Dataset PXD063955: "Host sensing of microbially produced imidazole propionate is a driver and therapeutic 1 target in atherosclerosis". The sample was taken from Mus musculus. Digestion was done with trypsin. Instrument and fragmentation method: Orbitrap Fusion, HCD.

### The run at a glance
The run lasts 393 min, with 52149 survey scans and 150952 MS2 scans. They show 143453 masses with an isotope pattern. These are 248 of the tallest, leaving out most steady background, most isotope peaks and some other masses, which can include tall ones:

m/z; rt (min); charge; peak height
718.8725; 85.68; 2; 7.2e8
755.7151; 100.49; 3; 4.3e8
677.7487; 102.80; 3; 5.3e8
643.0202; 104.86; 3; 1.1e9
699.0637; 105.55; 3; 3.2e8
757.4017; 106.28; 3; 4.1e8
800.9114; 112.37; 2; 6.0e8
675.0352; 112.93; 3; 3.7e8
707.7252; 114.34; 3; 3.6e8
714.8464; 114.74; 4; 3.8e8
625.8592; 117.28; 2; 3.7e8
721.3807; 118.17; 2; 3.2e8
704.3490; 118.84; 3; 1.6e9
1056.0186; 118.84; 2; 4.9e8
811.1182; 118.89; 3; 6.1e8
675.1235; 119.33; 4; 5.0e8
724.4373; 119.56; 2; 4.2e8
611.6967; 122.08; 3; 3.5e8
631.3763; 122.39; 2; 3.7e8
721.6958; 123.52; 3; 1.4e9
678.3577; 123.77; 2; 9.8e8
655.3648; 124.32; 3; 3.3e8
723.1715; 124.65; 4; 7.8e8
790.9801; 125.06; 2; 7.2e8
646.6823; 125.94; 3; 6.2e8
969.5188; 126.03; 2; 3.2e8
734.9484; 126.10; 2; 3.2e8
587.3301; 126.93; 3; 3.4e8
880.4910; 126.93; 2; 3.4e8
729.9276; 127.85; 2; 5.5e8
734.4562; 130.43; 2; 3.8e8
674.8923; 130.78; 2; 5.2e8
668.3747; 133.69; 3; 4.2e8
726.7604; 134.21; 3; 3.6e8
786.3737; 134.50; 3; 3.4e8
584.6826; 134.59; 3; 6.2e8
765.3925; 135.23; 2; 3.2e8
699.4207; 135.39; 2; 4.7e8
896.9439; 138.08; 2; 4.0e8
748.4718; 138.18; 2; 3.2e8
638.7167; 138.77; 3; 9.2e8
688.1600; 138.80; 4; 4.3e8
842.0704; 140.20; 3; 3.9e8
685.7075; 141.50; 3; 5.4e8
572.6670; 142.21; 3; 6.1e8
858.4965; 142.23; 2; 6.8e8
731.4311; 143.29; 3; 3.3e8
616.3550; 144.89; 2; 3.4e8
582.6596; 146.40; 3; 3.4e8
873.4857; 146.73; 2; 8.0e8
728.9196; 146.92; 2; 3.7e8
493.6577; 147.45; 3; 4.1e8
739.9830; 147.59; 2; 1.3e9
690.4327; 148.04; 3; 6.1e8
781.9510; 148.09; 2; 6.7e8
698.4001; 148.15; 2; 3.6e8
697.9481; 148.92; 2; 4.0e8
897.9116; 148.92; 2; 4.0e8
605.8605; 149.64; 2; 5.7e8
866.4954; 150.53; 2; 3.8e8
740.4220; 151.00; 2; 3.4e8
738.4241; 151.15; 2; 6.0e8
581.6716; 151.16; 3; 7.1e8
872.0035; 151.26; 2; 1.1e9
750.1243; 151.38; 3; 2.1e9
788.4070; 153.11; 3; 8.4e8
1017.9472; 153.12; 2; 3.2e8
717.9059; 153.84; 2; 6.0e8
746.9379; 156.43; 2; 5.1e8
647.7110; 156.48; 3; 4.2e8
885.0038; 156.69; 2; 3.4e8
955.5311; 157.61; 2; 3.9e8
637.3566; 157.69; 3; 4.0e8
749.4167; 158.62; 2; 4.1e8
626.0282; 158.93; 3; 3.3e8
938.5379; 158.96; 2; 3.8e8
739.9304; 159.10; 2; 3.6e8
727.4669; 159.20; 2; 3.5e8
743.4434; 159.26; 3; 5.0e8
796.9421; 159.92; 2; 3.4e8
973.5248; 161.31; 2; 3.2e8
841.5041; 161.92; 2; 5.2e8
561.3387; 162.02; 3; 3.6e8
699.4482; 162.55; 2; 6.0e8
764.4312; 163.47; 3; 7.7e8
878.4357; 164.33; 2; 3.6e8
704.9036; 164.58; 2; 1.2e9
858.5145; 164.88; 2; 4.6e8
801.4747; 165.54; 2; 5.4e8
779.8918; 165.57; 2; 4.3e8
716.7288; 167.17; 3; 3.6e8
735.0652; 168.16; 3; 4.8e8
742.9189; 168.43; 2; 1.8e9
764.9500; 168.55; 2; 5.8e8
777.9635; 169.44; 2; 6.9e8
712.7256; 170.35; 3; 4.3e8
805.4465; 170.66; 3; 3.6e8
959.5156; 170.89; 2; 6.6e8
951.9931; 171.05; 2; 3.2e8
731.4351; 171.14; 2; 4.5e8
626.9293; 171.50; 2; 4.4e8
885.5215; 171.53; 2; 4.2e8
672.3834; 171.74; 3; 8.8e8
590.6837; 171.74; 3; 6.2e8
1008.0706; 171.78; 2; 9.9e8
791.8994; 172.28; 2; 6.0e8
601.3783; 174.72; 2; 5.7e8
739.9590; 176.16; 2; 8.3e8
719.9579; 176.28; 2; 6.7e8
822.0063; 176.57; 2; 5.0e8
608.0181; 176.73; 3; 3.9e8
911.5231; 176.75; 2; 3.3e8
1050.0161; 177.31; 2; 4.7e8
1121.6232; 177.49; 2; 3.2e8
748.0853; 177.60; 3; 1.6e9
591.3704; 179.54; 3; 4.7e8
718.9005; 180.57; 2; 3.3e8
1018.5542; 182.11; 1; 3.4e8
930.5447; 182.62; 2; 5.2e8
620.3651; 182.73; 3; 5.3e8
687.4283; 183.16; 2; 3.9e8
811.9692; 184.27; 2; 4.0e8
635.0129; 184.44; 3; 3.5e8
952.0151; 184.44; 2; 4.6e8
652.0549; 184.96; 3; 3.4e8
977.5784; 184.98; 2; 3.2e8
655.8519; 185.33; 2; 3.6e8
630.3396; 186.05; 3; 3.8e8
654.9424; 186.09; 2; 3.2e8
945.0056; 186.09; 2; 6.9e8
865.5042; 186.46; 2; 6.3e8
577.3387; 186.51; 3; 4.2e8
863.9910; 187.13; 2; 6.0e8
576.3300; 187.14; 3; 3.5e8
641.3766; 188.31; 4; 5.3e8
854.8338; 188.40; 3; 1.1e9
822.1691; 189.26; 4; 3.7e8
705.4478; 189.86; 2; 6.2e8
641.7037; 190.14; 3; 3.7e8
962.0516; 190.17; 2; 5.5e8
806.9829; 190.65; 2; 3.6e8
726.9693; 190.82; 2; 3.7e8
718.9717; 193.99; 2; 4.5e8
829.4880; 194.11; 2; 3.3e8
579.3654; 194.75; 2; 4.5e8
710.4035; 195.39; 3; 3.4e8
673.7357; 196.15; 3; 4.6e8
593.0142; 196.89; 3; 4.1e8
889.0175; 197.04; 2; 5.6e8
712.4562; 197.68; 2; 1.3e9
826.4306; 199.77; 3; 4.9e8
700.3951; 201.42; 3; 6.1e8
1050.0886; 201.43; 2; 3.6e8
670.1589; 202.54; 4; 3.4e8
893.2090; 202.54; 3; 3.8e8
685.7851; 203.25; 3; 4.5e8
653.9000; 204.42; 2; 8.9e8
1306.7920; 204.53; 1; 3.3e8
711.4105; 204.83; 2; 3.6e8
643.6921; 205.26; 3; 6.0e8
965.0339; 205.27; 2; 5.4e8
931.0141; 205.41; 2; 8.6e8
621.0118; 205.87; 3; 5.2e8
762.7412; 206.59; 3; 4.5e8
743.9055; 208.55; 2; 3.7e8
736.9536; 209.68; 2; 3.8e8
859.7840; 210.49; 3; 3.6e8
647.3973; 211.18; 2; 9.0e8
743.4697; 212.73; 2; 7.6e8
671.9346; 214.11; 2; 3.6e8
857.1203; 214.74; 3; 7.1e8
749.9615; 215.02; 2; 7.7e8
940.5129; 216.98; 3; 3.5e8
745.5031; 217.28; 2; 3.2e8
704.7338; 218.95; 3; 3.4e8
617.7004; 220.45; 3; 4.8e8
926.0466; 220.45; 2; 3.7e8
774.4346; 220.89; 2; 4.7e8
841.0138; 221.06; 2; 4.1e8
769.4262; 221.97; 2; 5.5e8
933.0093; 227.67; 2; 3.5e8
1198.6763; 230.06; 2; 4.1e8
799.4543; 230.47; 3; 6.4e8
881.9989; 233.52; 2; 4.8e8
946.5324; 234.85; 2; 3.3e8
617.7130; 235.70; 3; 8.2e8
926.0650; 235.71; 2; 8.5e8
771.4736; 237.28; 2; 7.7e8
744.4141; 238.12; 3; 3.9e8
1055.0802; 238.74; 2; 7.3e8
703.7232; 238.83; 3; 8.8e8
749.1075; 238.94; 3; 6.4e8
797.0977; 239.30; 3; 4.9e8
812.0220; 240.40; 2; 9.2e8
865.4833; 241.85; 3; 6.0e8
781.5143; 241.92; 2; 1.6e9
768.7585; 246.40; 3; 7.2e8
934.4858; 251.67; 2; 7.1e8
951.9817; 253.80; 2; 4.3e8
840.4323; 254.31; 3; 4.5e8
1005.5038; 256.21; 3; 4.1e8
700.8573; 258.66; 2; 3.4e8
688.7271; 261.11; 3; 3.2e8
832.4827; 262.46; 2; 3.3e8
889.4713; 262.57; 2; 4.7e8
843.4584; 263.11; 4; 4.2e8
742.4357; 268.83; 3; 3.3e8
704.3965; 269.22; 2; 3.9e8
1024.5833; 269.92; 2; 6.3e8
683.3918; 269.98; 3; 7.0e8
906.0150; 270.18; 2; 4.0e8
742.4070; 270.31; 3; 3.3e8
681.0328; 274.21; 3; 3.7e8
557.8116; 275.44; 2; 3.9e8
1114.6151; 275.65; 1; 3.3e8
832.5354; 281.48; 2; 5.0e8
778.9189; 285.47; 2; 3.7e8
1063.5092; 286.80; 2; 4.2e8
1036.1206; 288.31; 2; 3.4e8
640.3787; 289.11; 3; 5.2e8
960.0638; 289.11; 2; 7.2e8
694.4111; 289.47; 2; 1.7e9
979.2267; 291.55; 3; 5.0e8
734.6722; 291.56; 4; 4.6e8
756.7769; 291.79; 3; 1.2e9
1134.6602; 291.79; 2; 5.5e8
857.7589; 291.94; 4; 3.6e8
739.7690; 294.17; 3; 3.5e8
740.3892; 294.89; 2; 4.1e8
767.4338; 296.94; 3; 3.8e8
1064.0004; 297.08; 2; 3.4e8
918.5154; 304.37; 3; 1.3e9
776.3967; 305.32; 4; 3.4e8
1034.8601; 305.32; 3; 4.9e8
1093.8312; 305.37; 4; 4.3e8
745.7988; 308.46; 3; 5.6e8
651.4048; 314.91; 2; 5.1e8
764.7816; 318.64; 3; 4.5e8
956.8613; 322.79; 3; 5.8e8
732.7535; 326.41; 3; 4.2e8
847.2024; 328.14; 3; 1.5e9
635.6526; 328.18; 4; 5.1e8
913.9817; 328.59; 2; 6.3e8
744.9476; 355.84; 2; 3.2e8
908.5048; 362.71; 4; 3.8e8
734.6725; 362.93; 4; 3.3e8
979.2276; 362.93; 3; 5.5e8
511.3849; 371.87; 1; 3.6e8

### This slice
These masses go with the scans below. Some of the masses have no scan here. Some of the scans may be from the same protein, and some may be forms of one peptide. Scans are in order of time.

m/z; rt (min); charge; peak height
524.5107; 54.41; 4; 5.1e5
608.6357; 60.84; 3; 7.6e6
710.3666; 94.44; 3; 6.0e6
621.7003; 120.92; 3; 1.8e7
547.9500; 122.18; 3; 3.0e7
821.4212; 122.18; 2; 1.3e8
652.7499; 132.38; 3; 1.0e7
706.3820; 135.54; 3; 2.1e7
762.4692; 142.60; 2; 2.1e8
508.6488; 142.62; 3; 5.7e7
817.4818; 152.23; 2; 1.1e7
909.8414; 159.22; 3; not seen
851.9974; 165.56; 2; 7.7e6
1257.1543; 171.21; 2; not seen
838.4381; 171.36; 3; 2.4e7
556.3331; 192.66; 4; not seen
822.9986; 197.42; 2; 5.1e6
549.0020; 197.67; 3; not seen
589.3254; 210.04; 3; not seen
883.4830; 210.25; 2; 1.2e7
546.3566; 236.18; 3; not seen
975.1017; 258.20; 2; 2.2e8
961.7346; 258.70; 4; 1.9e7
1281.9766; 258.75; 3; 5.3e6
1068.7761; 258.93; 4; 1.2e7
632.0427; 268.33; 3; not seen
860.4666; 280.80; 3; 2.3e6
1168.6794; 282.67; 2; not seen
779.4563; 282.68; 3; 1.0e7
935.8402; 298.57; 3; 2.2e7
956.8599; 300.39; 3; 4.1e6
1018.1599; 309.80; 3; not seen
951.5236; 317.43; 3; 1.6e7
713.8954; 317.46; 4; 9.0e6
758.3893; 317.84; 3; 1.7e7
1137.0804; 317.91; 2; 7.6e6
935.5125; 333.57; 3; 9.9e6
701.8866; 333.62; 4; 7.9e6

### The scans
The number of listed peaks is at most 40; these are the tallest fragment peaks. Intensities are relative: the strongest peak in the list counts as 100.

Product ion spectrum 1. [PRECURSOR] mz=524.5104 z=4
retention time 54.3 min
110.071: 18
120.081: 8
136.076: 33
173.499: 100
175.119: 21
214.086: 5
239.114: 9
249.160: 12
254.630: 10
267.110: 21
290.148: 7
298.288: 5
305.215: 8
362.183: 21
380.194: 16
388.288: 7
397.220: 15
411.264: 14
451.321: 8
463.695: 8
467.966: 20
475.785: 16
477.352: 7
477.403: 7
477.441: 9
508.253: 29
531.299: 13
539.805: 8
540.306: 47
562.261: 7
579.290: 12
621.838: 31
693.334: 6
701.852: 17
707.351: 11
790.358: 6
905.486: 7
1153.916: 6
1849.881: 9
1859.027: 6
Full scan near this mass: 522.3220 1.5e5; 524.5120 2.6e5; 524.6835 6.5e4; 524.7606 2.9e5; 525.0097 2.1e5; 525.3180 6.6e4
Interpreted peaks: 175.119: y1 +R; 290.148: y2 +D; 411.264: y4^2 +VK[+304.2071]; 475.785: y5^2 +E; 540.306: y6^2 +E; 621.838: y7^2 +Y; 701.852: y8^2 +C[+57.0215]; 267.110: b2 +HE; 380.194: b3 +L; 508.253: b4 +Q; 254.630: b4^2; 579.290: b5 +A; 693.334: b6 +N; 531.299: y6-H2O^2; 362.183: b3-H2O; 562.261: b5-NH3; 239.114: a2; 110.071: imm H; 136.076: imm Y; 305.215: intact tag
Candidate: HELQANC[+57.0215]YEEVK[+304.2071]DR
Estimated probability: 0.99

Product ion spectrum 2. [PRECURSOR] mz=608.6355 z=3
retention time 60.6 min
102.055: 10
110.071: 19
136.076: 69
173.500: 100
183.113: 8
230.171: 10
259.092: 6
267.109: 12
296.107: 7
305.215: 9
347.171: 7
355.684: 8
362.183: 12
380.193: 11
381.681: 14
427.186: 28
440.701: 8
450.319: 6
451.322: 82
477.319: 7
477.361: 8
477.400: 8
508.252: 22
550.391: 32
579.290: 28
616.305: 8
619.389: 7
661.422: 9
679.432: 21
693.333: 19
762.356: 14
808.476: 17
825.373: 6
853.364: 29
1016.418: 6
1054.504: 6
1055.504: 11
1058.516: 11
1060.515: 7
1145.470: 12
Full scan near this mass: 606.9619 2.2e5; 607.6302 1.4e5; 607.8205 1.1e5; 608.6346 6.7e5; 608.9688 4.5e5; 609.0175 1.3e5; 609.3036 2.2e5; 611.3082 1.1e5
Relative to scan 1, this peptide measures about 271.13 Da lighter. The peaks in common include scan 1's b2, b3, b4, b5 and b6.
Interpreted peaks: 451.322: y1 +K[+304.2071]; 550.391: y2 +V; 679.432: y3 +E; 808.476: y4 +E; 267.109: b2 +HE; 380.193: b3 +L; 508.252: b4 +Q; 579.290: b5 +A; 693.333: b6 +N; 347.171: b6^2; 853.364: b7 +C[+57.0215]; 427.186: b7^2; 1016.418: b8 +Y; 1145.470: b9 +E; 661.422: y3-H2O; 362.183: b3-H2O; 825.373: a7; 259.092: int EE; 102.055: imm E; 110.071: imm H; 136.076: imm Y; 305.215: intact tag
Candidate: HELQANC[+57.0215]YEEVK[+304.2071]
Estimated probability: 0.99

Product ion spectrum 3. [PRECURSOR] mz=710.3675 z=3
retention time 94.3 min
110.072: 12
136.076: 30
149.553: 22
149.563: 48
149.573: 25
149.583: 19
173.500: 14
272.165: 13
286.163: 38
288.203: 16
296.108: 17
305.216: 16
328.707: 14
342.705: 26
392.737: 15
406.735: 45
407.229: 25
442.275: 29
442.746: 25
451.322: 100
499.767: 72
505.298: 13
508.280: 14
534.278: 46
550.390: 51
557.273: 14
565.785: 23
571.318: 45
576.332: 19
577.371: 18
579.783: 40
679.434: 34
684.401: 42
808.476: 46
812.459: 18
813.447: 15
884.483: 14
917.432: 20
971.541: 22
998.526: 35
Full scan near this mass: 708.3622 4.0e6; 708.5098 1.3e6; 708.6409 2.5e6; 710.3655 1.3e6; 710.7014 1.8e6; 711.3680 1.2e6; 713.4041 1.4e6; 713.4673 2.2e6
Relative to scan 2, this peptide measures about 305.20 Da heavier. Shared peaks include that scan's y1, y2, y3 and y4. Shifted by that mass, divided by the ion's charge: scan 2's b4 to 813.447, b5 to 884.483, b6 to 998.526, b6^2 to 499.767, b7^2 to 579.783.
Interpreted peaks: 451.322: y1 +K[+304.2071]; 550.390: y2 +V; 679.434: y3 +E; 808.476: y4 +E; 971.541: y5 +Y; 442.275: b1 +[+304.2071]-H; 571.318: b2 +E; 286.163: b2^2; 684.401: b3 +L; 342.705: b3^2; 813.447: b4 +Q[+0.9840]; 407.229: b4^2; 884.483: b5 +A; 442.746: b5^2; 998.526: b6 +N; 499.767: b6^2; 579.783: b7^2 +C[+57.0215]; 110.072: imm H; 136.076: imm Y; 305.216: intact tag
Candidate: [+304.2071]-HELQ[+0.9840]ANC[+57.0215]YEEVK[+304.2071]
Estimated probability: 0.90

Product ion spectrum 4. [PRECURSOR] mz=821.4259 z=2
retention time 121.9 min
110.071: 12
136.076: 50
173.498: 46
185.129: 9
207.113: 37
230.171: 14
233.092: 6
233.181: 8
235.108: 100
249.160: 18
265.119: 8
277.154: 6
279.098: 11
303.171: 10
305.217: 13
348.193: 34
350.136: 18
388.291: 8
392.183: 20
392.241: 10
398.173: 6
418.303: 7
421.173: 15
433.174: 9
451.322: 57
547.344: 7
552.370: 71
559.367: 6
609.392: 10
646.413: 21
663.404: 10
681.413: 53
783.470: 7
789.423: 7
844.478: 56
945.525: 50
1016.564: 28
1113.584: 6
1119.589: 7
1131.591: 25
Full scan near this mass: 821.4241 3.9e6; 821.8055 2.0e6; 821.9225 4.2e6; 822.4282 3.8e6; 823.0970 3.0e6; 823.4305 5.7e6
Interpreted peaks: 451.322: y1 +K[+304.2071]; 552.370: y2 +T; 681.413: y3 +E; 844.478: y4 +Y; 945.525: y5 +T; 1016.564: y6 +A; 1131.591: y7 +D; 235.108: b2 +YA; 348.193: b3 +L; 663.404: y3-H2O; 1113.584: y7-H2O; 207.113: a2; 185.129: int AL; 249.160: int LY-CO; 265.119: int TY; 277.154: int LY; 279.098: int YD; 350.136: int YDA; 392.183: int LYD; 136.076: imm Y; 305.217: intact tag
Candidate: YALYDATYETK[+304.2071]
Estimated probability: 0.99

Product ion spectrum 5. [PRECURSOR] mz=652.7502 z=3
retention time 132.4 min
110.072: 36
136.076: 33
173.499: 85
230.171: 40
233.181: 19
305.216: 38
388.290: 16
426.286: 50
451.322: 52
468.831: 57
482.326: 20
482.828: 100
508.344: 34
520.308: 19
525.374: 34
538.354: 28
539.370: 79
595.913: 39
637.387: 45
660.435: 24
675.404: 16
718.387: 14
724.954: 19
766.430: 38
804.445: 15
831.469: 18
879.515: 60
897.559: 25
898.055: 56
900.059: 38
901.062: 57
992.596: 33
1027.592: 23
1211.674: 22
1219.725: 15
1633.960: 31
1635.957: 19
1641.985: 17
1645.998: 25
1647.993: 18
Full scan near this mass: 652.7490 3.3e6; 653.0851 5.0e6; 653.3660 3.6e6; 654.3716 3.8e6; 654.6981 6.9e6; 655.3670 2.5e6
Interpreted peaks: 451.322: y1 +K[+304.2071]; 508.344: y2 +G; 637.387: y3 +E; 766.430: y4 +E; 879.515: y5 +L; 992.596: y6 +I; 1219.725: y8 +NI; 426.286: b2^2 +[+304.2071]-K[+304.2071]N; 482.828: b3^2 +I; 539.370: b4^2 +I; 595.913: b5^2 +L; 660.435: b6^2 +E; 724.954: b7^2 +E; 305.216: intact tag
Candidate: [+304.2071]-K[+304.2071]NIILEEGK[+304.2071]
Estimated probability: 0.99

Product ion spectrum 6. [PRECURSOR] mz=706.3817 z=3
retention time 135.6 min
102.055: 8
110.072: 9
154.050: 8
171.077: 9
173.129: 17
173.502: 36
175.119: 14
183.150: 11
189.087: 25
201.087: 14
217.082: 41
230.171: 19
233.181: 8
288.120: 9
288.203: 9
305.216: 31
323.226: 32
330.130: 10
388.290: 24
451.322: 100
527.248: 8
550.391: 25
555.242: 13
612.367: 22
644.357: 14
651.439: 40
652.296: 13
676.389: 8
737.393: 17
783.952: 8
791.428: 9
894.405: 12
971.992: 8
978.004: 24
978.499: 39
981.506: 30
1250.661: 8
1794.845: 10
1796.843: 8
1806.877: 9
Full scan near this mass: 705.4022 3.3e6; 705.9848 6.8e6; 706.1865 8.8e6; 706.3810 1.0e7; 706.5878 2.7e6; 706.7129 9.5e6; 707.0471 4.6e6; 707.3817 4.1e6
Interpreted peaks: 175.119: y1 +R; 288.203: y2 +I; 644.357: y5 +PVC[+57.0215]; 791.428: y6 +F; 612.367: y7^2 +K[+304.2071]; 894.405: b5; 737.393: b7^2 +K[+304.2071]F; 102.055: imm E; 305.216: intact tag
Candidate: [+304.2071]-ESEEDK[+304.2071]FPVC[+57.0215]IR
Estimated probability: 0.90

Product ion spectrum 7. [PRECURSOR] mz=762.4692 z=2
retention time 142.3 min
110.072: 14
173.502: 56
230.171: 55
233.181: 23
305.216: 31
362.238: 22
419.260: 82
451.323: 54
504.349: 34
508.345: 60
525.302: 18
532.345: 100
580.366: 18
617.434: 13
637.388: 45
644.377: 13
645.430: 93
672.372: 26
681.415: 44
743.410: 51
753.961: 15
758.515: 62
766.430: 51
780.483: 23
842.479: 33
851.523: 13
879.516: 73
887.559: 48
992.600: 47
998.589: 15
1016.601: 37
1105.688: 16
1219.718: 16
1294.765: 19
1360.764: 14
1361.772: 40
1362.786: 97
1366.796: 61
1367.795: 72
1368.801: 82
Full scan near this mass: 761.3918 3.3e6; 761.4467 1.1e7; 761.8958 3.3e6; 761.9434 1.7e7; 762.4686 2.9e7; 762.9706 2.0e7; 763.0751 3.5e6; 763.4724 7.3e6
Relative to scan 5, this peptide measures about 432.30 Da lighter. The peaks in common include scan 5's y1, y2, y3, y4, y5 and y6.
Interpreted peaks: 451.323: y1 +K[+304.2071]; 508.345: y2 +G; 637.388: y3 +E; 766.430: y4 +E; 879.516: y5 +L; 992.600: y6 +I; 1105.688: y7 +I; 419.260: b1 +[+304.2071]-N; 532.345: b2 +I; 645.430: b3 +I; 758.515: b4 +L; 887.559: b5 +E; 1016.601: b6 +E; 998.589: b6-H2O; 504.349: a2; 617.434: a3; 753.961: prec-NH3^2; 305.216: intact tag
Candidate: [+304.2071]-NIILEEGK[+304.2071]
Estimated probability: 0.99

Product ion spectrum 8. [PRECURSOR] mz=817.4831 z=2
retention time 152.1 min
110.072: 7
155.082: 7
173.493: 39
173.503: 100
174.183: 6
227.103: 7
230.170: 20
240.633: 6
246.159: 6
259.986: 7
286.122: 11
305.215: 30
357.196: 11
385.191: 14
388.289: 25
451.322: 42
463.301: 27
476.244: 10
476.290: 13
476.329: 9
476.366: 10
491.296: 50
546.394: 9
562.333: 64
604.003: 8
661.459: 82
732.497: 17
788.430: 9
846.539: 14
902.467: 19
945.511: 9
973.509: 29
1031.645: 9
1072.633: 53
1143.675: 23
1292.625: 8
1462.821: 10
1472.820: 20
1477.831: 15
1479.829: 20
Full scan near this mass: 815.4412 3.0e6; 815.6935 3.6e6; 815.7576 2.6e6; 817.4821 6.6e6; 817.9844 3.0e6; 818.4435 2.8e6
Interpreted peaks: 451.322: y1 +K[+304.2071]; 661.459: y3 +PL; 732.497: y4 +A; 846.539: y5 +N; 1072.633: y7 +PE; 1143.675: y8 +A; 491.296: b1 +[+304.2071]-W; 562.333: b2 +A; 788.430: b4 +PE; 902.467: b5 +N; 973.509: b6 +A; 546.394: y2-H2O; 463.301: a1; 945.511: a6; 227.103: int PE; 305.215: intact tag
Candidate: [+304.2071]-WAPENAPLK[+304.2071]
Estimated probability: 0.99

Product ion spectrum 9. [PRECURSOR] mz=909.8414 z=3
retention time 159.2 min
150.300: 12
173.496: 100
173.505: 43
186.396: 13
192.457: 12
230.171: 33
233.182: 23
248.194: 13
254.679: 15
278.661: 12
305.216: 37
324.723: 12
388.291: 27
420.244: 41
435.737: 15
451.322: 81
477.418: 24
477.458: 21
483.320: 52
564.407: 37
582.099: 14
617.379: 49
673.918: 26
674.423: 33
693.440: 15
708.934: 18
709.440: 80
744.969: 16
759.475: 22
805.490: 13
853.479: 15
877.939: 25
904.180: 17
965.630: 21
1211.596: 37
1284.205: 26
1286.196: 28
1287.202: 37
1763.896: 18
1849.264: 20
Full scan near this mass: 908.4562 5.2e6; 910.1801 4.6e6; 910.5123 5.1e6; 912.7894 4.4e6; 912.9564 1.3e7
Interpreted peaks: 451.322: y1 +K[+304.2071]; 564.407: y2 +L; 853.479: y4 +C[+57.0215]E; 1211.596: y7 +NED; 420.244: b1 +[+304.2071]-D; 965.630: b3 +LK[+304.2071]; 483.320: b3^2; 617.379: b6^2 +PGN; 673.918: b7^2 +L; 709.440: b8^2 +A; 904.180: prec-NH3^3; 305.216: intact tag; 674.423: b7^2 isotope
Candidate: [+304.2071]-DLK[+304.2071]PGNLAVNEDC[+57.0215]ELK[+304.2071]
Estimated probability: 0.99

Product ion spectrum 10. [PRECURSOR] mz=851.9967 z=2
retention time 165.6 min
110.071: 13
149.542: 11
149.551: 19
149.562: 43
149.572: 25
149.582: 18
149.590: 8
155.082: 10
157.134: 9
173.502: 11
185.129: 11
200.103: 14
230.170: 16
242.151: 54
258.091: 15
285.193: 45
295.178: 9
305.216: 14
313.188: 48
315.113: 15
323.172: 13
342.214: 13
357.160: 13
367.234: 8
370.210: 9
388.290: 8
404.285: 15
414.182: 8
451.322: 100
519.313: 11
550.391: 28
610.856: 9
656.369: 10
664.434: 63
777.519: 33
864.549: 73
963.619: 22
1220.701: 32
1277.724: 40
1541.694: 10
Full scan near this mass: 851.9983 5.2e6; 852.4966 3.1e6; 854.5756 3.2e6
Interpreted peaks: 451.322: y1 +K[+304.2071]; 550.391: y2 +V; 664.434: y3 +N; 777.519: y4 +L; 864.549: y5 +S; 963.619: y6 +V; 1220.701: y8 +PC[+57.0215]; 610.856: y8^2; 1277.724: y9 +G; 185.129: b2 +IA; 242.151: b3 +G; 313.188: b4 +A; 295.178: b4-H2O; 157.134: a2; 285.193: a4; 155.082: int GP; 200.103: int AGA; 258.091: int PC[+57.0215]; 315.113: int GPC[+57.0215]; 357.160: int PC[+57.0215]V; 414.182: int GPC[+57.0215]V; 305.216: intact tag
Candidate: IAGAIGPC[+57.0215]VSLNVK[+304.2071]
Estimated probability: 0.99

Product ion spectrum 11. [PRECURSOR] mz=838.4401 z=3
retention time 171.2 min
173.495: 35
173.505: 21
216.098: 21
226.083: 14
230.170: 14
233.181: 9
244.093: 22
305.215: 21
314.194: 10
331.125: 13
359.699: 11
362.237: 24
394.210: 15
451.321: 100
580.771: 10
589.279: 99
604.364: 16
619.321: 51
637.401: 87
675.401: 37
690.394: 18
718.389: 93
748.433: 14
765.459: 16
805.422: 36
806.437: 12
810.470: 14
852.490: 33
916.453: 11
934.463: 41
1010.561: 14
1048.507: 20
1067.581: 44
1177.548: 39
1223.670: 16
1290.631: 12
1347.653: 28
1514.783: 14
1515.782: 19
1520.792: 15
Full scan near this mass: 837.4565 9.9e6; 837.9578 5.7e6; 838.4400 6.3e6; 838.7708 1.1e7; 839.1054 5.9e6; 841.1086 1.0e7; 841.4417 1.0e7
Interpreted peaks: 451.321: y1 +K[+304.2071]; 637.401: y2 +W; 765.459: y3 +Q; 852.490: y4 +S; 1010.561: y6 +GT; 1067.581: y7 +G; 1223.670: y9 +GV; 362.237: b1 +[+304.2071]-G; 619.321: b3 +PC[+57.0215]; 718.389: b4 +V; 805.422: b5 +S; 934.463: b6 +E; 1048.507: b7 +N; 1177.548: b8 +E; 1290.631: b9 +L; 1347.653: b10 +G; 748.433: y3-NH3; 916.453: b6-H2O; 690.394: a4; 216.098: int SQ; 226.083: int EN-H2O; 244.093: int EN; 331.125: int SEN; 305.215: intact tag
Candidate: [+304.2071]-GPC[+57.0215]VSENELGVGGTSQWK[+304.2071]
Estimated probability: 0.99

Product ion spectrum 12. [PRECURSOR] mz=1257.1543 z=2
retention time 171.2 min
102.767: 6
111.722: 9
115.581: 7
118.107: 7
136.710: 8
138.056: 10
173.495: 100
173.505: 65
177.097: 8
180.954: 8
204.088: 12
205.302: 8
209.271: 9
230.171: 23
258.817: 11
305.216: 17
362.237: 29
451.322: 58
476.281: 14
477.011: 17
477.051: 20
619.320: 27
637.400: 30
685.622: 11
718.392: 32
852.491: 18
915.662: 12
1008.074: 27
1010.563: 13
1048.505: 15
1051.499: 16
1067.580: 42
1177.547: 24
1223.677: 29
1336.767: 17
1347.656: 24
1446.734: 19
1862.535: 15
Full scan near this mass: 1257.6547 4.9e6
The same neutral mass as scan 11, in a different charge state and at about the same time. Shared peaks include scan 11's b8, b10, y1, y2, y4, y6, y7 and y9.
Interpreted peaks: 451.322: y1 +K[+304.2071]; 637.400: y2 +W; 852.491: y4 +SQ; 1010.563: y6 +GT; 1067.580: y7 +G; 1223.677: y9 +GV; 1336.767: y10 +L; 362.237: b1 +[+304.2071]-G; 619.320: b3 +PC[+57.0215]; 718.392: b4 +V; 1048.505: b7 +SEN; 1177.547: b8 +E; 1347.656: b10 +LG; 1446.734: b11 +V; 305.216: intact tag
Candidate: [+304.2071]-GPC[+57.0215]VSENELGVGGTSQWK[+304.2071]
Estimated probability: 0.99

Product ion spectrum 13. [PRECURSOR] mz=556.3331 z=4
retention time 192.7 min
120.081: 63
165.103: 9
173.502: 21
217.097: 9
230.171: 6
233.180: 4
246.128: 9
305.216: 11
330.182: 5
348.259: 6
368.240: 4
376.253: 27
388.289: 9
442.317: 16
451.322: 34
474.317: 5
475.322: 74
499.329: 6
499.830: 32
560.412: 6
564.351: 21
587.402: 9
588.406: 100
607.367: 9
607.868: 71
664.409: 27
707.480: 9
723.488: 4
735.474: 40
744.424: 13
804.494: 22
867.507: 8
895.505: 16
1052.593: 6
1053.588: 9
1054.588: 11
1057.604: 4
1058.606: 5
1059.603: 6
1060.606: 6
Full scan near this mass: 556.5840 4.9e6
Interpreted peaks: 451.322: y1 +K[+304.2071]; 442.317: y2^2 +K[+304.2071]; 499.830: y3^2 +D; 564.351: y4^2 +E; 607.868: y5^2 +S; 664.409: y6^2 +L; 744.424: y7^2 +C[+57.0215]; 376.253: b1 +[+304.2071]-A; 475.322: b2 +V; 588.406: b3 +L; 735.474: b4 +F; 895.505: b5 +C[+57.0215]; 348.259: a1; 560.412: a3; 707.480: a4; 867.507: a5; 120.081: imm F; 305.216: intact tag
Candidate: [+304.2071]-AVLFC[+57.0215]LSEDK[+304.2071]K[+304.2071]
Estimated probability: 0.99

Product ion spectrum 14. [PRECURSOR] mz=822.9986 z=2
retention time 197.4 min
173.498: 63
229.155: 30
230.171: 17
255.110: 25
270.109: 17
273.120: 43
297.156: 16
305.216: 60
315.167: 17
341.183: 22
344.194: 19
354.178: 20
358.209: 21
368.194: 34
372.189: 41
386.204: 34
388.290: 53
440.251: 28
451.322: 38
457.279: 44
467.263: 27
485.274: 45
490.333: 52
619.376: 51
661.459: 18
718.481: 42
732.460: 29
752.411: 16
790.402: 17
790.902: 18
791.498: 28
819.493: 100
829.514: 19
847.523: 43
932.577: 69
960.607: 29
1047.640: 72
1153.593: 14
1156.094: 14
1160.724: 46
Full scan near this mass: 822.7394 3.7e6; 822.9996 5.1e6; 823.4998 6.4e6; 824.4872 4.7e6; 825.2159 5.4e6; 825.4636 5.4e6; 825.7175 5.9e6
Interpreted peaks: 229.155: y2 +PL; 661.459: y3 +K[+304.2071]; 718.481: y4 +G; 847.523: y5 +E; 960.607: y6 +L; 1047.640: y7 +S; 1160.724: y8 +I; 315.167: b4; 386.204: b5 +A; 485.274: b6 +V; 829.514: y5-H2O; 297.156: b4-H2O; 368.194: b5-H2O; 467.263: b6-H2O; 358.209: a5; 457.279: a6; 273.120: int GGSA; 619.376: int EGK[+304.2071]; 732.460: int LEGK[+304.2071]; 305.216: intact tag
Candidate: LGGSAVISLEGK[+304.2071]PL
Estimated probability: 0.99

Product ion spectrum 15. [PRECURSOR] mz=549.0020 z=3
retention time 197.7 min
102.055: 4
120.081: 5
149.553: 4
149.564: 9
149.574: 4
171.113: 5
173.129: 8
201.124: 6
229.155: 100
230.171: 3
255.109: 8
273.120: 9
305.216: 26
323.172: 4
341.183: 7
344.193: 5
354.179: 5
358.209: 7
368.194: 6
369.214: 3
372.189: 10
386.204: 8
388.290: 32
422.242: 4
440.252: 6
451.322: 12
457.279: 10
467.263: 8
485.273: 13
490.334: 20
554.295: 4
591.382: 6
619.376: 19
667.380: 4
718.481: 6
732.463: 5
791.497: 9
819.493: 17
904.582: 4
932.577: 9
Same neutral mass as scan 14, in a different charge state and at about the same time. Recurring here: that scan's b5, b6, y2 and y4.
Interpreted peaks: 229.155: y2 +PL; 718.481: y4 +GK[+304.2071]; 171.113: b2 +LG; 386.204: b5 +GSA; 485.273: b6 +V; 368.194: b5-H2O; 467.263: b6-H2O; 667.380: b8-H2O; 358.209: a5; 457.279: a6; 273.120: int GGSA; 619.376: int EGK[+304.2071]; 732.463: int LEGK[+304.2071]; 102.055: imm E; 305.216: intact tag
Candidate: LGGSAVISLEGK[+304.2071]PL
Estimated probability: 0.90

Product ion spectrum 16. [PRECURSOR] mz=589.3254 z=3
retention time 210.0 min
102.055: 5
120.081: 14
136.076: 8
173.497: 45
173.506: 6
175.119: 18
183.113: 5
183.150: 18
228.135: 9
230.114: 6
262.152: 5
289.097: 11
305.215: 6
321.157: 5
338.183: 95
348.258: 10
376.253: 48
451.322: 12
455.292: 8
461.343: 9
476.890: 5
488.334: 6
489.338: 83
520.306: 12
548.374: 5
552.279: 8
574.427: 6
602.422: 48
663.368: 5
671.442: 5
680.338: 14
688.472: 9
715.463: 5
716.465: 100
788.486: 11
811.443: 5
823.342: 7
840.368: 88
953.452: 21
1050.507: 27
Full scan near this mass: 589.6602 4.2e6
Interpreted peaks: 175.119: y1 +R; 338.183: y2 +Y; 552.279: y4 +VD; 680.338: y5 +Q; 840.368: y6 +C[+57.0215]; 953.452: y7 +L; 1050.507: y8 +P; 376.253: b1 +[+304.2071]-A; 489.338: b2 +I; 602.422: b3 +L; 716.465: b4 +N; 321.157: y2-NH3; 823.342: y6-NH3; 348.258: a1; 461.343: a2; 574.427: a3; 688.472: a4; 228.135: int LN; 289.097: int C[+57.0215]Q; 136.076: imm Y; 305.215: intact tag
Candidate: [+304.2071]-AILNPLC[+57.0215]QVDYR
Estimated probability: 0.99

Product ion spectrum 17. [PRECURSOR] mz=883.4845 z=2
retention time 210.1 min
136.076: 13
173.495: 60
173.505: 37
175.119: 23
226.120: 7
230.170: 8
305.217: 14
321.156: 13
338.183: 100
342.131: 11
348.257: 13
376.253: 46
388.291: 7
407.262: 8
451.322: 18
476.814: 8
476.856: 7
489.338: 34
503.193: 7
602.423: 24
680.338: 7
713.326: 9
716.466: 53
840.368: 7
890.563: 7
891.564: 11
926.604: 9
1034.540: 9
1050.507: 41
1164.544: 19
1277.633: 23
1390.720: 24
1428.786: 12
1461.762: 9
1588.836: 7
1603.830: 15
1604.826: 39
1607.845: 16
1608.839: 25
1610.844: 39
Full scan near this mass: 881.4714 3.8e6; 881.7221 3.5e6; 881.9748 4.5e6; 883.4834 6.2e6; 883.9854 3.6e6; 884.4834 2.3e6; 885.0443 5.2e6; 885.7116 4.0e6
The same neutral mass as scan 16, in a different charge state and at about the same time. Recurring here: scan 16's b2, b3, b4, y1, y2, y5, y6 and y8.
Interpreted peaks: 175.119: y1 +R; 338.183: y2 +Y; 680.338: y5 +QVD; 840.368: y6 +C[+57.0215]; 1050.507: y8 +PL; 1164.544: y9 +N; 1277.633: y10 +L; 1390.720: y11 +I; 376.253: b1 +[+304.2071]-A; 489.338: b2 +I; 602.423: b3 +L; 716.466: b4 +N; 926.604: b6 +PL; 1428.786: b10; 321.156: y2-NH3; 348.257: a1; 503.193: int C[+57.0215]QVD; 713.326: int PLC[+57.0215]QVD; 136.076: imm Y; 305.217: intact tag
Candidate: [+304.2071]-AILNPLC[+57.0215]QVDYR
Estimated probability: 0.99

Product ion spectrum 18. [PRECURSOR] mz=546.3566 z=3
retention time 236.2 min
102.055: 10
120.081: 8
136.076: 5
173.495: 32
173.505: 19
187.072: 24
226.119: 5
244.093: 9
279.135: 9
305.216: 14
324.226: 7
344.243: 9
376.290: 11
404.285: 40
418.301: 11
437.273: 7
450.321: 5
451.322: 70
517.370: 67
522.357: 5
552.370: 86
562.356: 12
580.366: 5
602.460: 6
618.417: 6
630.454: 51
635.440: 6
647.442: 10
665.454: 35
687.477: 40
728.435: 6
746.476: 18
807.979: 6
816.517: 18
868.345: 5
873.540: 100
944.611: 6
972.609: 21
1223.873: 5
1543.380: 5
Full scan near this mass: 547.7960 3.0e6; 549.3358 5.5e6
Interpreted peaks: 451.322: y1 +K[+304.2071]; 552.370: y2 +T; 665.454: y3 +L; 404.285: b1 +[+304.2071]-V; 517.370: b2 +L; 630.454: b3 +L; 687.477: b4 +G; 816.517: b5 +E; 873.540: b6 +G; 972.609: b7 +V; 647.442: y3-H2O; 324.226: y3-H2O^2; 376.290: a1; 602.460: a3; 944.611: a7; 187.072: int GE; 244.093: int GEG; 102.055: imm E; 305.216: intact tag
Candidate: [+304.2071]-VLLGEGVLTK[+304.2071]
Estimated probability: 0.85
Close rivals: [+304.2071]-VLIGEGVLTK[+304.2071] (confidence 0.10)
The I/L forms fit the peaks equally well.

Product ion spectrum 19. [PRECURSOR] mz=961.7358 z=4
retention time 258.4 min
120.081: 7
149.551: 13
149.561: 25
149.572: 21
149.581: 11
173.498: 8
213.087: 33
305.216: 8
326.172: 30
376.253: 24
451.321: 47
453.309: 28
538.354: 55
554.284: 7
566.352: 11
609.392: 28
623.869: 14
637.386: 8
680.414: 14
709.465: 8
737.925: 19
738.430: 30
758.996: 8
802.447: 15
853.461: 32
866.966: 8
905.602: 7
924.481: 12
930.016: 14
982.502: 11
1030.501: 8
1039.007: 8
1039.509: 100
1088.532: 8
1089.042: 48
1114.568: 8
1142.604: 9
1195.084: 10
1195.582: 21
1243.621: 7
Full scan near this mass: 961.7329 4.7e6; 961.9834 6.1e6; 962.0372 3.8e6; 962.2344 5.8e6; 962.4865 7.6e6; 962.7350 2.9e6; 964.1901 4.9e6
Interpreted peaks: 451.321: y1 +K[+304.2071]; 538.354: y2 +S; 609.392: y3 +A; 738.430: y4 +E; 853.461: y5 +D; 1114.568: y7 +NF; 1243.621: y8 +E; 376.253: b1 +[+304.2071]-A; 905.602: b3 +PK[+304.2071]; 453.309: b3^2; 566.352: b5^2 +PE; 623.869: b6^2 +D; 680.414: b7^2 +I; 737.925: b8^2 +D; 802.447: b9^2 +E; 866.966: b10^2 +E; 924.481: b11^2 +D; 1039.509: b13^2 +DD; 1089.042: b14^2 +V; 1195.084: b16^2 +PD; 1030.501: b13-H2O^2; 213.087: int PD; 326.172: int PDL; 554.284: int PDLVE; 120.081: imm F; 305.216: intact tag; 1195.582: b16^2 isotope
Candidate: [+304.2071]-APK[+304.2071]PEDIDEEDDDVPDLVENFDEASK[+304.2071]
Estimated probability: 0.99

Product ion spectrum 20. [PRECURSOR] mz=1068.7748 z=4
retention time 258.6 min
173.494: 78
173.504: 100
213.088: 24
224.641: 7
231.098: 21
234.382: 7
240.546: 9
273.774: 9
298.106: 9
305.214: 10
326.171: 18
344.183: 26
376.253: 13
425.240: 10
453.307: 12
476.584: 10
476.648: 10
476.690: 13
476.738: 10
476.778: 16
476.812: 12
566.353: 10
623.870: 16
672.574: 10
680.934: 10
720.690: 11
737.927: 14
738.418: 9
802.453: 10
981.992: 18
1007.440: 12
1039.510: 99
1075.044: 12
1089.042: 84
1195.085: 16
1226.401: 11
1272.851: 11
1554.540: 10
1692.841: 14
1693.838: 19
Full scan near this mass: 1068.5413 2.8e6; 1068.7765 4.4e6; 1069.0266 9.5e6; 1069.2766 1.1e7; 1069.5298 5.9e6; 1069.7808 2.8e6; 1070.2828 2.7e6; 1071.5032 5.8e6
Relative to scan 19, the neutral mass is about 428.16 Da heavier. Shared peaks include scan 19's b3^2, b5^2, b6^2, b8^2, b9^2, b13^2, b14^2 and b16^2.
Interpreted peaks: 376.253: b1 +[+304.2071]-A; 453.307: b3^2 +PK[+304.2071]; 566.353: b5^2 +PE; 623.870: b6^2 +D; 737.927: b8^2 +ID; 802.453: b9^2 +E; 981.992: b12^2 +EDD; 1039.510: b13^2 +D; 1089.042: b14^2 +V; 1195.085: b16^2 +PD; 326.171: int PDL; 425.240: int VPDL; 305.214: intact tag
Candidate: [+304.2071]-APK[+304.2071]PEDIDEEDDDVPDLVENFDEASK[+304.2071]NEAN
Estimated probability: 0.90

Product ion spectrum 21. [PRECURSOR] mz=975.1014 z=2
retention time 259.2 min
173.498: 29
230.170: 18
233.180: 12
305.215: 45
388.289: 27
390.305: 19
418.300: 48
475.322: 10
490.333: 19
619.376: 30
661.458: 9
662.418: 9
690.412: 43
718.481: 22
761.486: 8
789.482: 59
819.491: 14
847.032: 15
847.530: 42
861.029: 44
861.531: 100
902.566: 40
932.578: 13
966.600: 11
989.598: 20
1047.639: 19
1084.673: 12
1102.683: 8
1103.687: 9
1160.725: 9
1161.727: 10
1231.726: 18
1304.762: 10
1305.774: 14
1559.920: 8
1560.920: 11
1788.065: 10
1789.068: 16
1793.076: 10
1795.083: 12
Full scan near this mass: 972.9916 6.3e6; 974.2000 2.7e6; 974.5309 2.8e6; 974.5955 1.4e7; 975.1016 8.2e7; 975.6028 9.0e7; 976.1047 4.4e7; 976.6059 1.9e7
Relative to scan 15, the neutral mass is about 304.20 Da heavier. The peaks in common include that scan's y4. Shifted by that mass: scan 15's b2 to 475.322, b5 to 690.412, b6 to 789.482.
Interpreted peaks: 661.458: y3 +K[+304.2071]PL; 718.481: y4 +G; 847.530: y5 +E; 1047.639: y7 +SL; 1160.725: y8 +I; 418.300: b1 +[+304.2071]-L; 475.322: b2 +G; 619.376: b4 +GS; 690.412: b5 +A; 789.482: b6 +V; 902.566: b7 +I; 989.598: b8 +S; 1102.683: b9 +L; 1231.726: b10 +E; 861.029: b12^2 +GK[+304.2071]; 1084.673: b9-H2O; 390.305: a1; 662.418: a5; 761.486: a6; 490.333: int GK[+304.2071]; 305.215: intact tag; 1103.687: b9 isotope; 1161.727: y8 isotope
Candidate: [+304.2071]-LGGSAVISLEGK[+304.2071]PL
Estimated probability: 0.99

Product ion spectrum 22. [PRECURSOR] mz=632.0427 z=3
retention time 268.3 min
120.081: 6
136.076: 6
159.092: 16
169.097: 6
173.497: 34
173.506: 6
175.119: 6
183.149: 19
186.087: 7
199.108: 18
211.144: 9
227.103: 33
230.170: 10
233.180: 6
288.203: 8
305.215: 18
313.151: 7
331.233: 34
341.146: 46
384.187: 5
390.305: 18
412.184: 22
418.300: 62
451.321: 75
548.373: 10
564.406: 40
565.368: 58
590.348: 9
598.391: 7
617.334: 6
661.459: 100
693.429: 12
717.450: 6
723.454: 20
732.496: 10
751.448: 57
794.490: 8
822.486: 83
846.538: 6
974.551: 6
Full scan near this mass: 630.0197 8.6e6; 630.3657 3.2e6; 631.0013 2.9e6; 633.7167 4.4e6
Against scan 8, the neutral mass is about 260.15 Da heavier. Shared peaks include that scan's y1, y3, y4 and y5. Moved by the same mass: scan 8's b1 to 751.448 (b3 here), b2 to 822.486 (b4 here).
Interpreted peaks: 451.321: y1 +K[+304.2071]; 564.406: y2 +L; 661.459: y3 +P; 331.233: y3^2; 732.496: y4 +A; 846.538: y5 +N; 418.300: b1 +[+304.2071]-I; 565.368: b2 +F; 751.448: b3 +W; 822.486: b4 +A; 390.305: a1; 723.454: a3; 794.490: a4; 169.097: int AP; 183.149: int PL-CO; 186.087: int NA; 199.108: int PE-CO; 211.144: int PL; 227.103: int PE; 341.146: int PEN; 412.184: int APEN; 120.081: imm F; 159.092: imm W; 305.215: intact tag
Candidate: [+304.2071]-IFWAPENAPLK[+304.2071]
Estimated probability: 0.99

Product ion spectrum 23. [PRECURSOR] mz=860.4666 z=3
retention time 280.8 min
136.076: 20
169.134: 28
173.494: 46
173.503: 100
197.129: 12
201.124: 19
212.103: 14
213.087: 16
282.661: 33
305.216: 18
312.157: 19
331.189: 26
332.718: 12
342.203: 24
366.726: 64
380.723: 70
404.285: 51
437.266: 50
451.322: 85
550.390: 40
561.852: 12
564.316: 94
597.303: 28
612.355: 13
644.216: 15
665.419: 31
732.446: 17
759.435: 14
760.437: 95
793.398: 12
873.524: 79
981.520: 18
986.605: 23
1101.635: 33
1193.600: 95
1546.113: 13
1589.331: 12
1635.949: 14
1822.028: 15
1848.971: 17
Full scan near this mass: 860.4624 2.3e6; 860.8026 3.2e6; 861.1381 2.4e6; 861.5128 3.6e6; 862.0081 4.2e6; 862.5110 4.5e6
Interpreted peaks: 451.322: y1 +K[+304.2071]; 550.390: y2 +V; 665.419: y3 +D; 981.520: y6 +SND; 1193.600: y8 +PD; 597.303: y8^2; 404.285: b1 +[+304.2071]-V; 564.316: b2 +C[+57.0215]; 760.437: b4 +PV; 873.524: b5 +L; 986.605: b6 +I; 1101.635: b7 +D; 732.446: a4; 169.134: int PV-CO; 197.129: int PV; 213.087: int PD; 342.203: int LID; 644.216: int PDSNDD; 305.216: intact tag
Candidate: [+304.2071]-VC[+57.0215]PVLIDLTAPDSNDDVK[+304.2071]
Estimated probability: 0.99

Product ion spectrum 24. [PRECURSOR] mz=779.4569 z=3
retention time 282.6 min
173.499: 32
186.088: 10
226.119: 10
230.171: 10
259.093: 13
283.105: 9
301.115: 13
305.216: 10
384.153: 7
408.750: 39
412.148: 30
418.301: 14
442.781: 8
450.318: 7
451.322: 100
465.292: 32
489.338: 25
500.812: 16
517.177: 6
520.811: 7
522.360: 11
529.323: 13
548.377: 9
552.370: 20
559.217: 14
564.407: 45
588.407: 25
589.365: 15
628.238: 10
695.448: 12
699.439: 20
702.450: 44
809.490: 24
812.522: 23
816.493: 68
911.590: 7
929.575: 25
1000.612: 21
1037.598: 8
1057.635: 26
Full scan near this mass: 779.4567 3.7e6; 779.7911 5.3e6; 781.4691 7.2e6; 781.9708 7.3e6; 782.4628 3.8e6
Interpreted peaks: 451.322: y1 +K[+304.2071]; 564.407: y2 +I; 695.448: y3 +M; 809.490: y4 +N; 1037.598: y6 +EV; 418.301: b1 +[+304.2071]-L; 489.338: b2 +A; 588.407: b3 +V; 702.450: b4 +N; 816.493: b5 +N; 929.575: b6 +I; 1000.612: b7 +A; 1057.635: b8 +G; 259.093: int EE; 305.216: intact tag
Candidate: [+304.2071]-LAVNNIAGIEEVNMIK[+304.2071]
Estimated probability: 0.99

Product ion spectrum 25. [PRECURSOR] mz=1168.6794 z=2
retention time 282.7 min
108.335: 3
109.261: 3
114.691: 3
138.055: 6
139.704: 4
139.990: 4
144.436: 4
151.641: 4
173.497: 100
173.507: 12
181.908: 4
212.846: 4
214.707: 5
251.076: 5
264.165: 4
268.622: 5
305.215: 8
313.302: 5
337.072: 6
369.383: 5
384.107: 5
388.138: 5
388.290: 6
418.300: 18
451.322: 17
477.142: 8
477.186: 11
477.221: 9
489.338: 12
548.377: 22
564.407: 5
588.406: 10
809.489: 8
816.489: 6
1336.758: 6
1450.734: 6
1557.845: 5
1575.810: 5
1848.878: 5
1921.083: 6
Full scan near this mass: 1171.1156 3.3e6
The same neutral mass as scan 24, in a different charge state and at about the same time. The peaks in common include scan 24's b1, b2, b3, b5, y1, y2 and y4.
Interpreted peaks: 451.322: y1 +K[+304.2071]; 564.407: y2 +I; 809.489: y4 +NM; 1336.758: y9; 418.300: b1 +[+304.2071]-L; 489.338: b2 +A; 588.406: b3 +V; 816.489: b5 +NN; 305.215: intact tag
Candidate: [+304.2071]-LAVNNIAGIEEVNMIK[+304.2071]
Estimated probability: 0.99

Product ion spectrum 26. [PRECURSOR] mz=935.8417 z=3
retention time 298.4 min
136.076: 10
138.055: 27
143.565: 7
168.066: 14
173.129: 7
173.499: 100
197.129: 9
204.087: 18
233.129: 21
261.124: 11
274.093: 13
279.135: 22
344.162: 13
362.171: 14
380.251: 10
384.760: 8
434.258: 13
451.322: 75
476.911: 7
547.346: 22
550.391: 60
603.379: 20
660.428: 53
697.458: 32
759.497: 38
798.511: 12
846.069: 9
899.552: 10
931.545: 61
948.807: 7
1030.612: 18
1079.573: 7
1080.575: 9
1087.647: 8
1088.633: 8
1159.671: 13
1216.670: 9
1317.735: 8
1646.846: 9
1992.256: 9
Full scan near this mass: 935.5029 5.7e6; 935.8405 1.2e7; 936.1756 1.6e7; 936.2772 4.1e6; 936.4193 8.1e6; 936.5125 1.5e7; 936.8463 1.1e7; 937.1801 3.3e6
Interpreted peaks: 451.322: y1 +K[+304.2071]; 550.391: y2 +V; 697.458: y3 +F; 798.511: y4 +T; 899.552: y5 +T; 1159.671: y7 +PY; 434.258: b1 +[+304.2071]-E; 547.346: b2 +I; 660.428: b3 +L; 759.497: b4 +V; 931.545: b6 +GD; 1030.612: b7 +V; 1087.647: b8 +G; 1216.670: b9 +Q[+0.9840]; 1317.735: b10 +T; 1646.846: b13 +VDD; 233.129: int PY-CO; 261.124: int PY; 344.162: int PYT-H2O; 362.171: int PYT; 136.076: imm Y
Candidate: [+304.2071]-EILVGDVGQ[+0.9840]TVDDPYTTFVK[+304.2071]
Estimated probability: 0.95

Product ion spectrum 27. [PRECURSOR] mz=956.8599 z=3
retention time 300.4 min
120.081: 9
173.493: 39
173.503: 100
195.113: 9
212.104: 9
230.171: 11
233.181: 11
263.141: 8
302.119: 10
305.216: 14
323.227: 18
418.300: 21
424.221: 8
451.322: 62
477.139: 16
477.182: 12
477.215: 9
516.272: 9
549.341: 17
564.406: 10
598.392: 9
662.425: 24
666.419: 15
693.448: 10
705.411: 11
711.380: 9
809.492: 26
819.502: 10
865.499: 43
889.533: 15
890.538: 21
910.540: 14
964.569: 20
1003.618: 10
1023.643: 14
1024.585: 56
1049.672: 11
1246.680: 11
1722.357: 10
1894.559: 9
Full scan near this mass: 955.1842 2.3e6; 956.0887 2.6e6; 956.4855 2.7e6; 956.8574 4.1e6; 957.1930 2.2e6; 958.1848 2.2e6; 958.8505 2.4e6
Interpreted peaks: 451.322: y1 +K[+304.2071]; 564.406: y2 +L; 693.448: y3 +E; 865.499: y5 +GD; 964.569: y6 +V; 418.300: b1 +[+304.2071]-I; 549.341: b2 +M; 662.425: b3 +L; 809.492: b4 +F; 910.540: b5 +T; 1024.585: b7 +GG; 195.113: int PP; 212.104: int GGP; 302.119: int PGM[+15.9949]; 424.221: int PPTQ; 120.081: imm F; 305.216: intact tag
Candidate: [+304.2071]-IMLFTGGPPTQGPGM[+15.9949]VVGDELK[+304.2071]
Estimated probability: 0.98

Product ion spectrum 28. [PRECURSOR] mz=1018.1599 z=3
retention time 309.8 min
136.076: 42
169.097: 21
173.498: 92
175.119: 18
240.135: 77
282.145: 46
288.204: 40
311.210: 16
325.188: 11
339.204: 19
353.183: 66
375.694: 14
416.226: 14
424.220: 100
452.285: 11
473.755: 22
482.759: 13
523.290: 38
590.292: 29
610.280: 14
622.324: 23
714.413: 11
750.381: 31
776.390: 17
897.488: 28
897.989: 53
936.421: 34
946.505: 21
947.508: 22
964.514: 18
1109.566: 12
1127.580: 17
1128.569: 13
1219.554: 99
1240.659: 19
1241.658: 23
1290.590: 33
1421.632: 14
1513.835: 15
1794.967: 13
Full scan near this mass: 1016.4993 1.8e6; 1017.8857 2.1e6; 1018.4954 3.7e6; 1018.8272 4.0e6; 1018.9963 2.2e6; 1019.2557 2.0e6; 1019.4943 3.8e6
Interpreted peaks: 175.119: y1 +R; 416.226: y4 +GPS; 590.292: y6 +SS; 776.390: y8 +SV; 936.421: y9 +C[+57.0215]; 1219.554: y11 +PW; 610.280: y11^2; 1290.590: y12 +A; 1421.632: y13 +M; 282.145: b3 +[+42.0106]-AAP; 353.183: b4 +A; 424.220: b5 +A; 523.290: b6 +V; 325.188: a4; 169.097: int AP; 240.135: int APA; 339.204: int PAAV; 452.285: int PAAVL
Candidate: [+42.0106]-AAPAAVLGPSALGQSGPGSMAPWC[+57.0215]SVSSGPSR
Estimated probability: 0.90

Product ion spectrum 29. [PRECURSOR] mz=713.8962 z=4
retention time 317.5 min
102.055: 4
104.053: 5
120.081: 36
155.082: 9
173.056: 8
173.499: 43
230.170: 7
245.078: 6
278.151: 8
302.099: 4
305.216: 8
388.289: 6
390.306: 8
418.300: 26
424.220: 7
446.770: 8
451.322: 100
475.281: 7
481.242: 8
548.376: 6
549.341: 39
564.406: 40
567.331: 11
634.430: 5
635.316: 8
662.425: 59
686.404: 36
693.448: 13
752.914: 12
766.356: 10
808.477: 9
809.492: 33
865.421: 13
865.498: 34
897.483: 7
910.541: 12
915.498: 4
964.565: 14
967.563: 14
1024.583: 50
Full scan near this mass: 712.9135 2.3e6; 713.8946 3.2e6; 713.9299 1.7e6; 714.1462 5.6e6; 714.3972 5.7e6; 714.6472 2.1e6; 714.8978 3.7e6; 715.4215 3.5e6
Compared with scan 27, the neutral mass is about 16.00 Da lighter. Recurring here: that scan's b4, b5, b7, y1, y2, y3, y5 and y6.
Interpreted peaks: 451.322: y1 +K[+304.2071]; 564.406: y2 +L; 693.448: y3 +E; 808.477: y4 +D; 865.498: y5 +G; 964.565: y6 +V; 418.300: b1 +[+304.2071]-I; 549.341: b2 +M; 662.425: b3 +L; 809.492: b4 +F; 910.541: b5 +T; 967.563: b6 +G; 1024.583: b7 +G; 390.306: a1; 634.430: a3; 155.082: int GP; 173.056: int GD; 245.078: int DE; 302.099: int GDE; 424.220: int PPTQ; 481.242: int PPTQG; 102.055: imm E; 104.053: imm M; 120.081: imm F; 305.216: intact tag
Candidate: [+304.2071]-IMLFTGGPPTQGPGMVVGDELK[+304.2071]
Estimated probability: 0.99

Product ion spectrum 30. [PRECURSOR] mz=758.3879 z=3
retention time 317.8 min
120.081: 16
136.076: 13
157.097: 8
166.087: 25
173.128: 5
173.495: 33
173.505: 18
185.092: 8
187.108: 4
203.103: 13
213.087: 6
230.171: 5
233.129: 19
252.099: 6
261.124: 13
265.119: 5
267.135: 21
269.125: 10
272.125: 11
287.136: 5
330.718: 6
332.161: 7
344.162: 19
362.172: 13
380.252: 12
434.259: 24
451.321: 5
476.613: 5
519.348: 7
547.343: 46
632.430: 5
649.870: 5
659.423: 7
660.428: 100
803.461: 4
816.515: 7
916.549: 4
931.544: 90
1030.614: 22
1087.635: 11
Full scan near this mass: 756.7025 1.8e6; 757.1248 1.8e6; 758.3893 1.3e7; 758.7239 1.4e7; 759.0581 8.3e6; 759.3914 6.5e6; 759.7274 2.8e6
Against scan 26, the neutral mass is about 532.36 Da lighter. Shared peaks include scan 26's b1, b2, b3, b6, b7 and b8.
Interpreted peaks: 166.087: y1 +F; 267.135: y2 +T; 434.259: b1 +[+304.2071]-E; 547.343: b2 +I; 660.428: b3 +L; 816.515: b5 +VG; 931.544: b6 +D; 1030.614: b7 +V; 1087.635: b8 +G; 519.348: a2; 632.430: a3; 157.097: int VG; 185.092: int DP-CO; 203.103: int TT; 213.087: int DP; 233.129: int PY-CO; 261.124: int PY; 265.119: int YT; 269.125: int GQT-H2O; 272.125: int VGD; 287.136: int GQT; 344.162: int PYT-H2O; 362.172: int PYT; 120.081: imm F; 136.076: imm Y
Candidate: [+304.2071]-EILVGDVGQTVDDPYTTF
Estimated probability: 0.99

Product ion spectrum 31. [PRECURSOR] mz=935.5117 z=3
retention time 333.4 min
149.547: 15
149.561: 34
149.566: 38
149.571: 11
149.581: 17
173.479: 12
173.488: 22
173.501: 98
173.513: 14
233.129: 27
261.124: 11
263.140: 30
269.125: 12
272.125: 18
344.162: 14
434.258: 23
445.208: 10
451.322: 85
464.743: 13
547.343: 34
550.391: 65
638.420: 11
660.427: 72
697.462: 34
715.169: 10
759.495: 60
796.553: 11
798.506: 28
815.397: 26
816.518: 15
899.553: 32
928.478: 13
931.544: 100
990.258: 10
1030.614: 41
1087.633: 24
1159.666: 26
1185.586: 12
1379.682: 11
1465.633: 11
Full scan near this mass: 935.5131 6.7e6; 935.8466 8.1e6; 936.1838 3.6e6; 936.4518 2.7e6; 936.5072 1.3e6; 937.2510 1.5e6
Relative to scan 26, this peptide measures about 0.99 Da lighter. The peaks in common include that scan's b7, b8, y1, y2, y3, y4, y5 and y7.
Interpreted peaks: 451.322: y1 +K[+304.2071]; 550.391: y2 +V; 697.462: y3 +F; 798.506: y4 +T; 899.553: y5 +T; 1159.666: y7 +PY; 434.258: b1 +[+304.2071]-E; 547.343: b2 +I; 660.427: b3 +L; 759.495: b4 +V; 816.518: b5 +G; 931.544: b6 +D; 1030.614: b7 +V; 1087.633: b8 +G; 233.129: int PY-CO; 261.124: int PY; 272.125: int VGD
Candidate: [+304.2071]-EILVGDVGQTVDDPYTTFVK[+304.2071]
Estimated probability: 0.99

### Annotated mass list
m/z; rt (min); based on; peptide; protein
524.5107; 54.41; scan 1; HELQANC[+57.0215]YEEVK[+304.2071]DR; Cfl1
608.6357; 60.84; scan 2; HELQANC[+57.0215]YEEVK[+304.2071]; Cfl1
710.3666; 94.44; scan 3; [+304.2071]-HELQ[+0.9840]ANC[+57.0215]YEEVK[+304.2071]; Cfl1
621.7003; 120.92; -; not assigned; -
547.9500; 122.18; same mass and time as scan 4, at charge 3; YALYDATYETK[+304.2071]; Cfl1 (or a close relative)
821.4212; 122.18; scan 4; YALYDATYETK[+304.2071]; Cfl1 (or a close relative)
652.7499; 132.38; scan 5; [+304.2071]-K[+304.2071]NIILEEGK[+304.2071]; Cfl1
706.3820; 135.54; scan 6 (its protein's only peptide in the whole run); [+304.2071]-ESEEDK[+304.2071]FPVC[+57.0215]IR; Sox9 (rests on one peptide)
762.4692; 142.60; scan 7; [+304.2071]-NIILEEGK[+304.2071]; Cfl1
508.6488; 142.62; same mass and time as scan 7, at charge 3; [+304.2071]-NIILEEGK[+304.2071]; Cfl1
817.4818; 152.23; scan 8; [+304.2071]-WAPENAPLK[+304.2071]; Cfl1
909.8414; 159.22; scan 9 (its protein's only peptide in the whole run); [+304.2071]-DLK[+304.2071]PGNLAVNEDC[+57.0215]ELK[+304.2071]; Mapk12 (or a close relative) (rests on one peptide)
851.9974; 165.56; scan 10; IAGAIGPC[+57.0215]VSLNVK[+304.2071]; Sec23b
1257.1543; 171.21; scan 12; [+304.2071]-GPC[+57.0215]VSENELGVGGTSQWK[+304.2071]; Sec23b
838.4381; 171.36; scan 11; [+304.2071]-GPC[+57.0215]VSENELGVGGTSQWK[+304.2071]; Sec23b
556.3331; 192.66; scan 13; [+304.2071]-AVLFC[+57.0215]LSEDK[+304.2071]K[+304.2071]; Cfl1
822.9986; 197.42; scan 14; LGGSAVISLEGK[+304.2071]PL; Cfl1
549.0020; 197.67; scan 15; LGGSAVISLEGK[+304.2071]PL; Cfl1
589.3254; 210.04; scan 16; [+304.2071]-AILNPLC[+57.0215]QVDYR; Sec23b
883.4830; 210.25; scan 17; [+304.2071]-AILNPLC[+57.0215]QVDYR; Sec23b
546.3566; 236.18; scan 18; [+304.2071]-VLLGEGVLTK[+304.2071]; Plekhf1 (or a close relative)
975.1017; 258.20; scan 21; [+304.2071]-LGGSAVISLEGK[+304.2071]PL; Cfl1
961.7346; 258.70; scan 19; [+304.2071]-APK[+304.2071]PEDIDEEDDDVPDLVENFDEASK[+304.2071]; Btf3l4
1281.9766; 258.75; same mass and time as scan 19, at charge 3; [+304.2071]-APK[+304.2071]PEDIDEEDDDVPDLVENFDEASK[+304.2071]; Btf3l4
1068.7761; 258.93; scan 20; [+304.2071]-APK[+304.2071]PEDIDEEDDDVPDLVENFDEASK[+304.2071]NEAN; Btf3l4
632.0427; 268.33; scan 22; [+304.2071]-IFWAPENAPLK[+304.2071]; Cfl1
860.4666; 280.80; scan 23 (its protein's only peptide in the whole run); [+304.2071]-VC[+57.0215]PVLIDLTAPDSNDDVK[+304.2071]; Ppp4r1 (rests on one peptide)
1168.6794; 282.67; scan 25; [+304.2071]-LAVNNIAGIEEVNMIK[+304.2071]; Btf3l4
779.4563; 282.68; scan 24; [+304.2071]-LAVNNIAGIEEVNMIK[+304.2071]; Btf3l4
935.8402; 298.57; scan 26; [+304.2071]-EILVGDVGQ[+0.9840]TVDDPYTTFVK[+304.2071]; Cfl1
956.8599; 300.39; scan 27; [+304.2071]-IMLFTGGPPTQGPGM[+15.9949]VVGDELK[+304.2071]; Sec23b
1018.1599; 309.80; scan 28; [+42.0106]-AAPAAVLGPSALGQSGPGSMAPWC[+57.0215]SVSSGPSR; Thoc3
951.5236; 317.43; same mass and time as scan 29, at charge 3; [+304.2071]-IMLFTGGPPTQGPGMVVGDELK[+304.2071]; Sec23b
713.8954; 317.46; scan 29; [+304.2071]-IMLFTGGPPTQGPGMVVGDELK[+304.2071]; Sec23b
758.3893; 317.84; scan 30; [+304.2071]-EILVGDVGQTVDDPYTTF; Cfl1
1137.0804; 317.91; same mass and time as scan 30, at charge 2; [+304.2071]-EILVGDVGQTVDDPYTTF; Cfl1
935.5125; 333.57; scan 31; [+304.2071]-EILVGDVGQTVDDPYTTFVK[+304.2071]; Cfl1
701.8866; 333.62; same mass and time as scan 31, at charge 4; [+304.2071]-EILVGDVGQTVDDPYTTFVK[+304.2071]; Cfl1

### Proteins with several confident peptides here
- Scans 1, 2, 3, 4, 5, 7, 8, 13, 14, 15, 21, 22, 26, 30 and 31: 11 peptides of Cofilin-1 (Cfl1, P18760). These scans cover residues 35-73, 82-92, 102-112, 133-146 and 153-166 of its 166 residues. 1 of the peptides could also come from a close relative.
- Scans 10, 11, 12, 16, 17, 27 and 29: 4 peptides of Protein transport protein Sec23B (Sec23b, Q9D662). These scans cover residues 68-79, 288-309 and 418-449 of its 767 residues.
- Scans 19, 20, 24 and 25: 3 peptides of Transcription factor BTF3 homolog 4 (Btf3l4, Q9CQH7). These scans cover residues 46-61 and 129-158 of its 158 residues.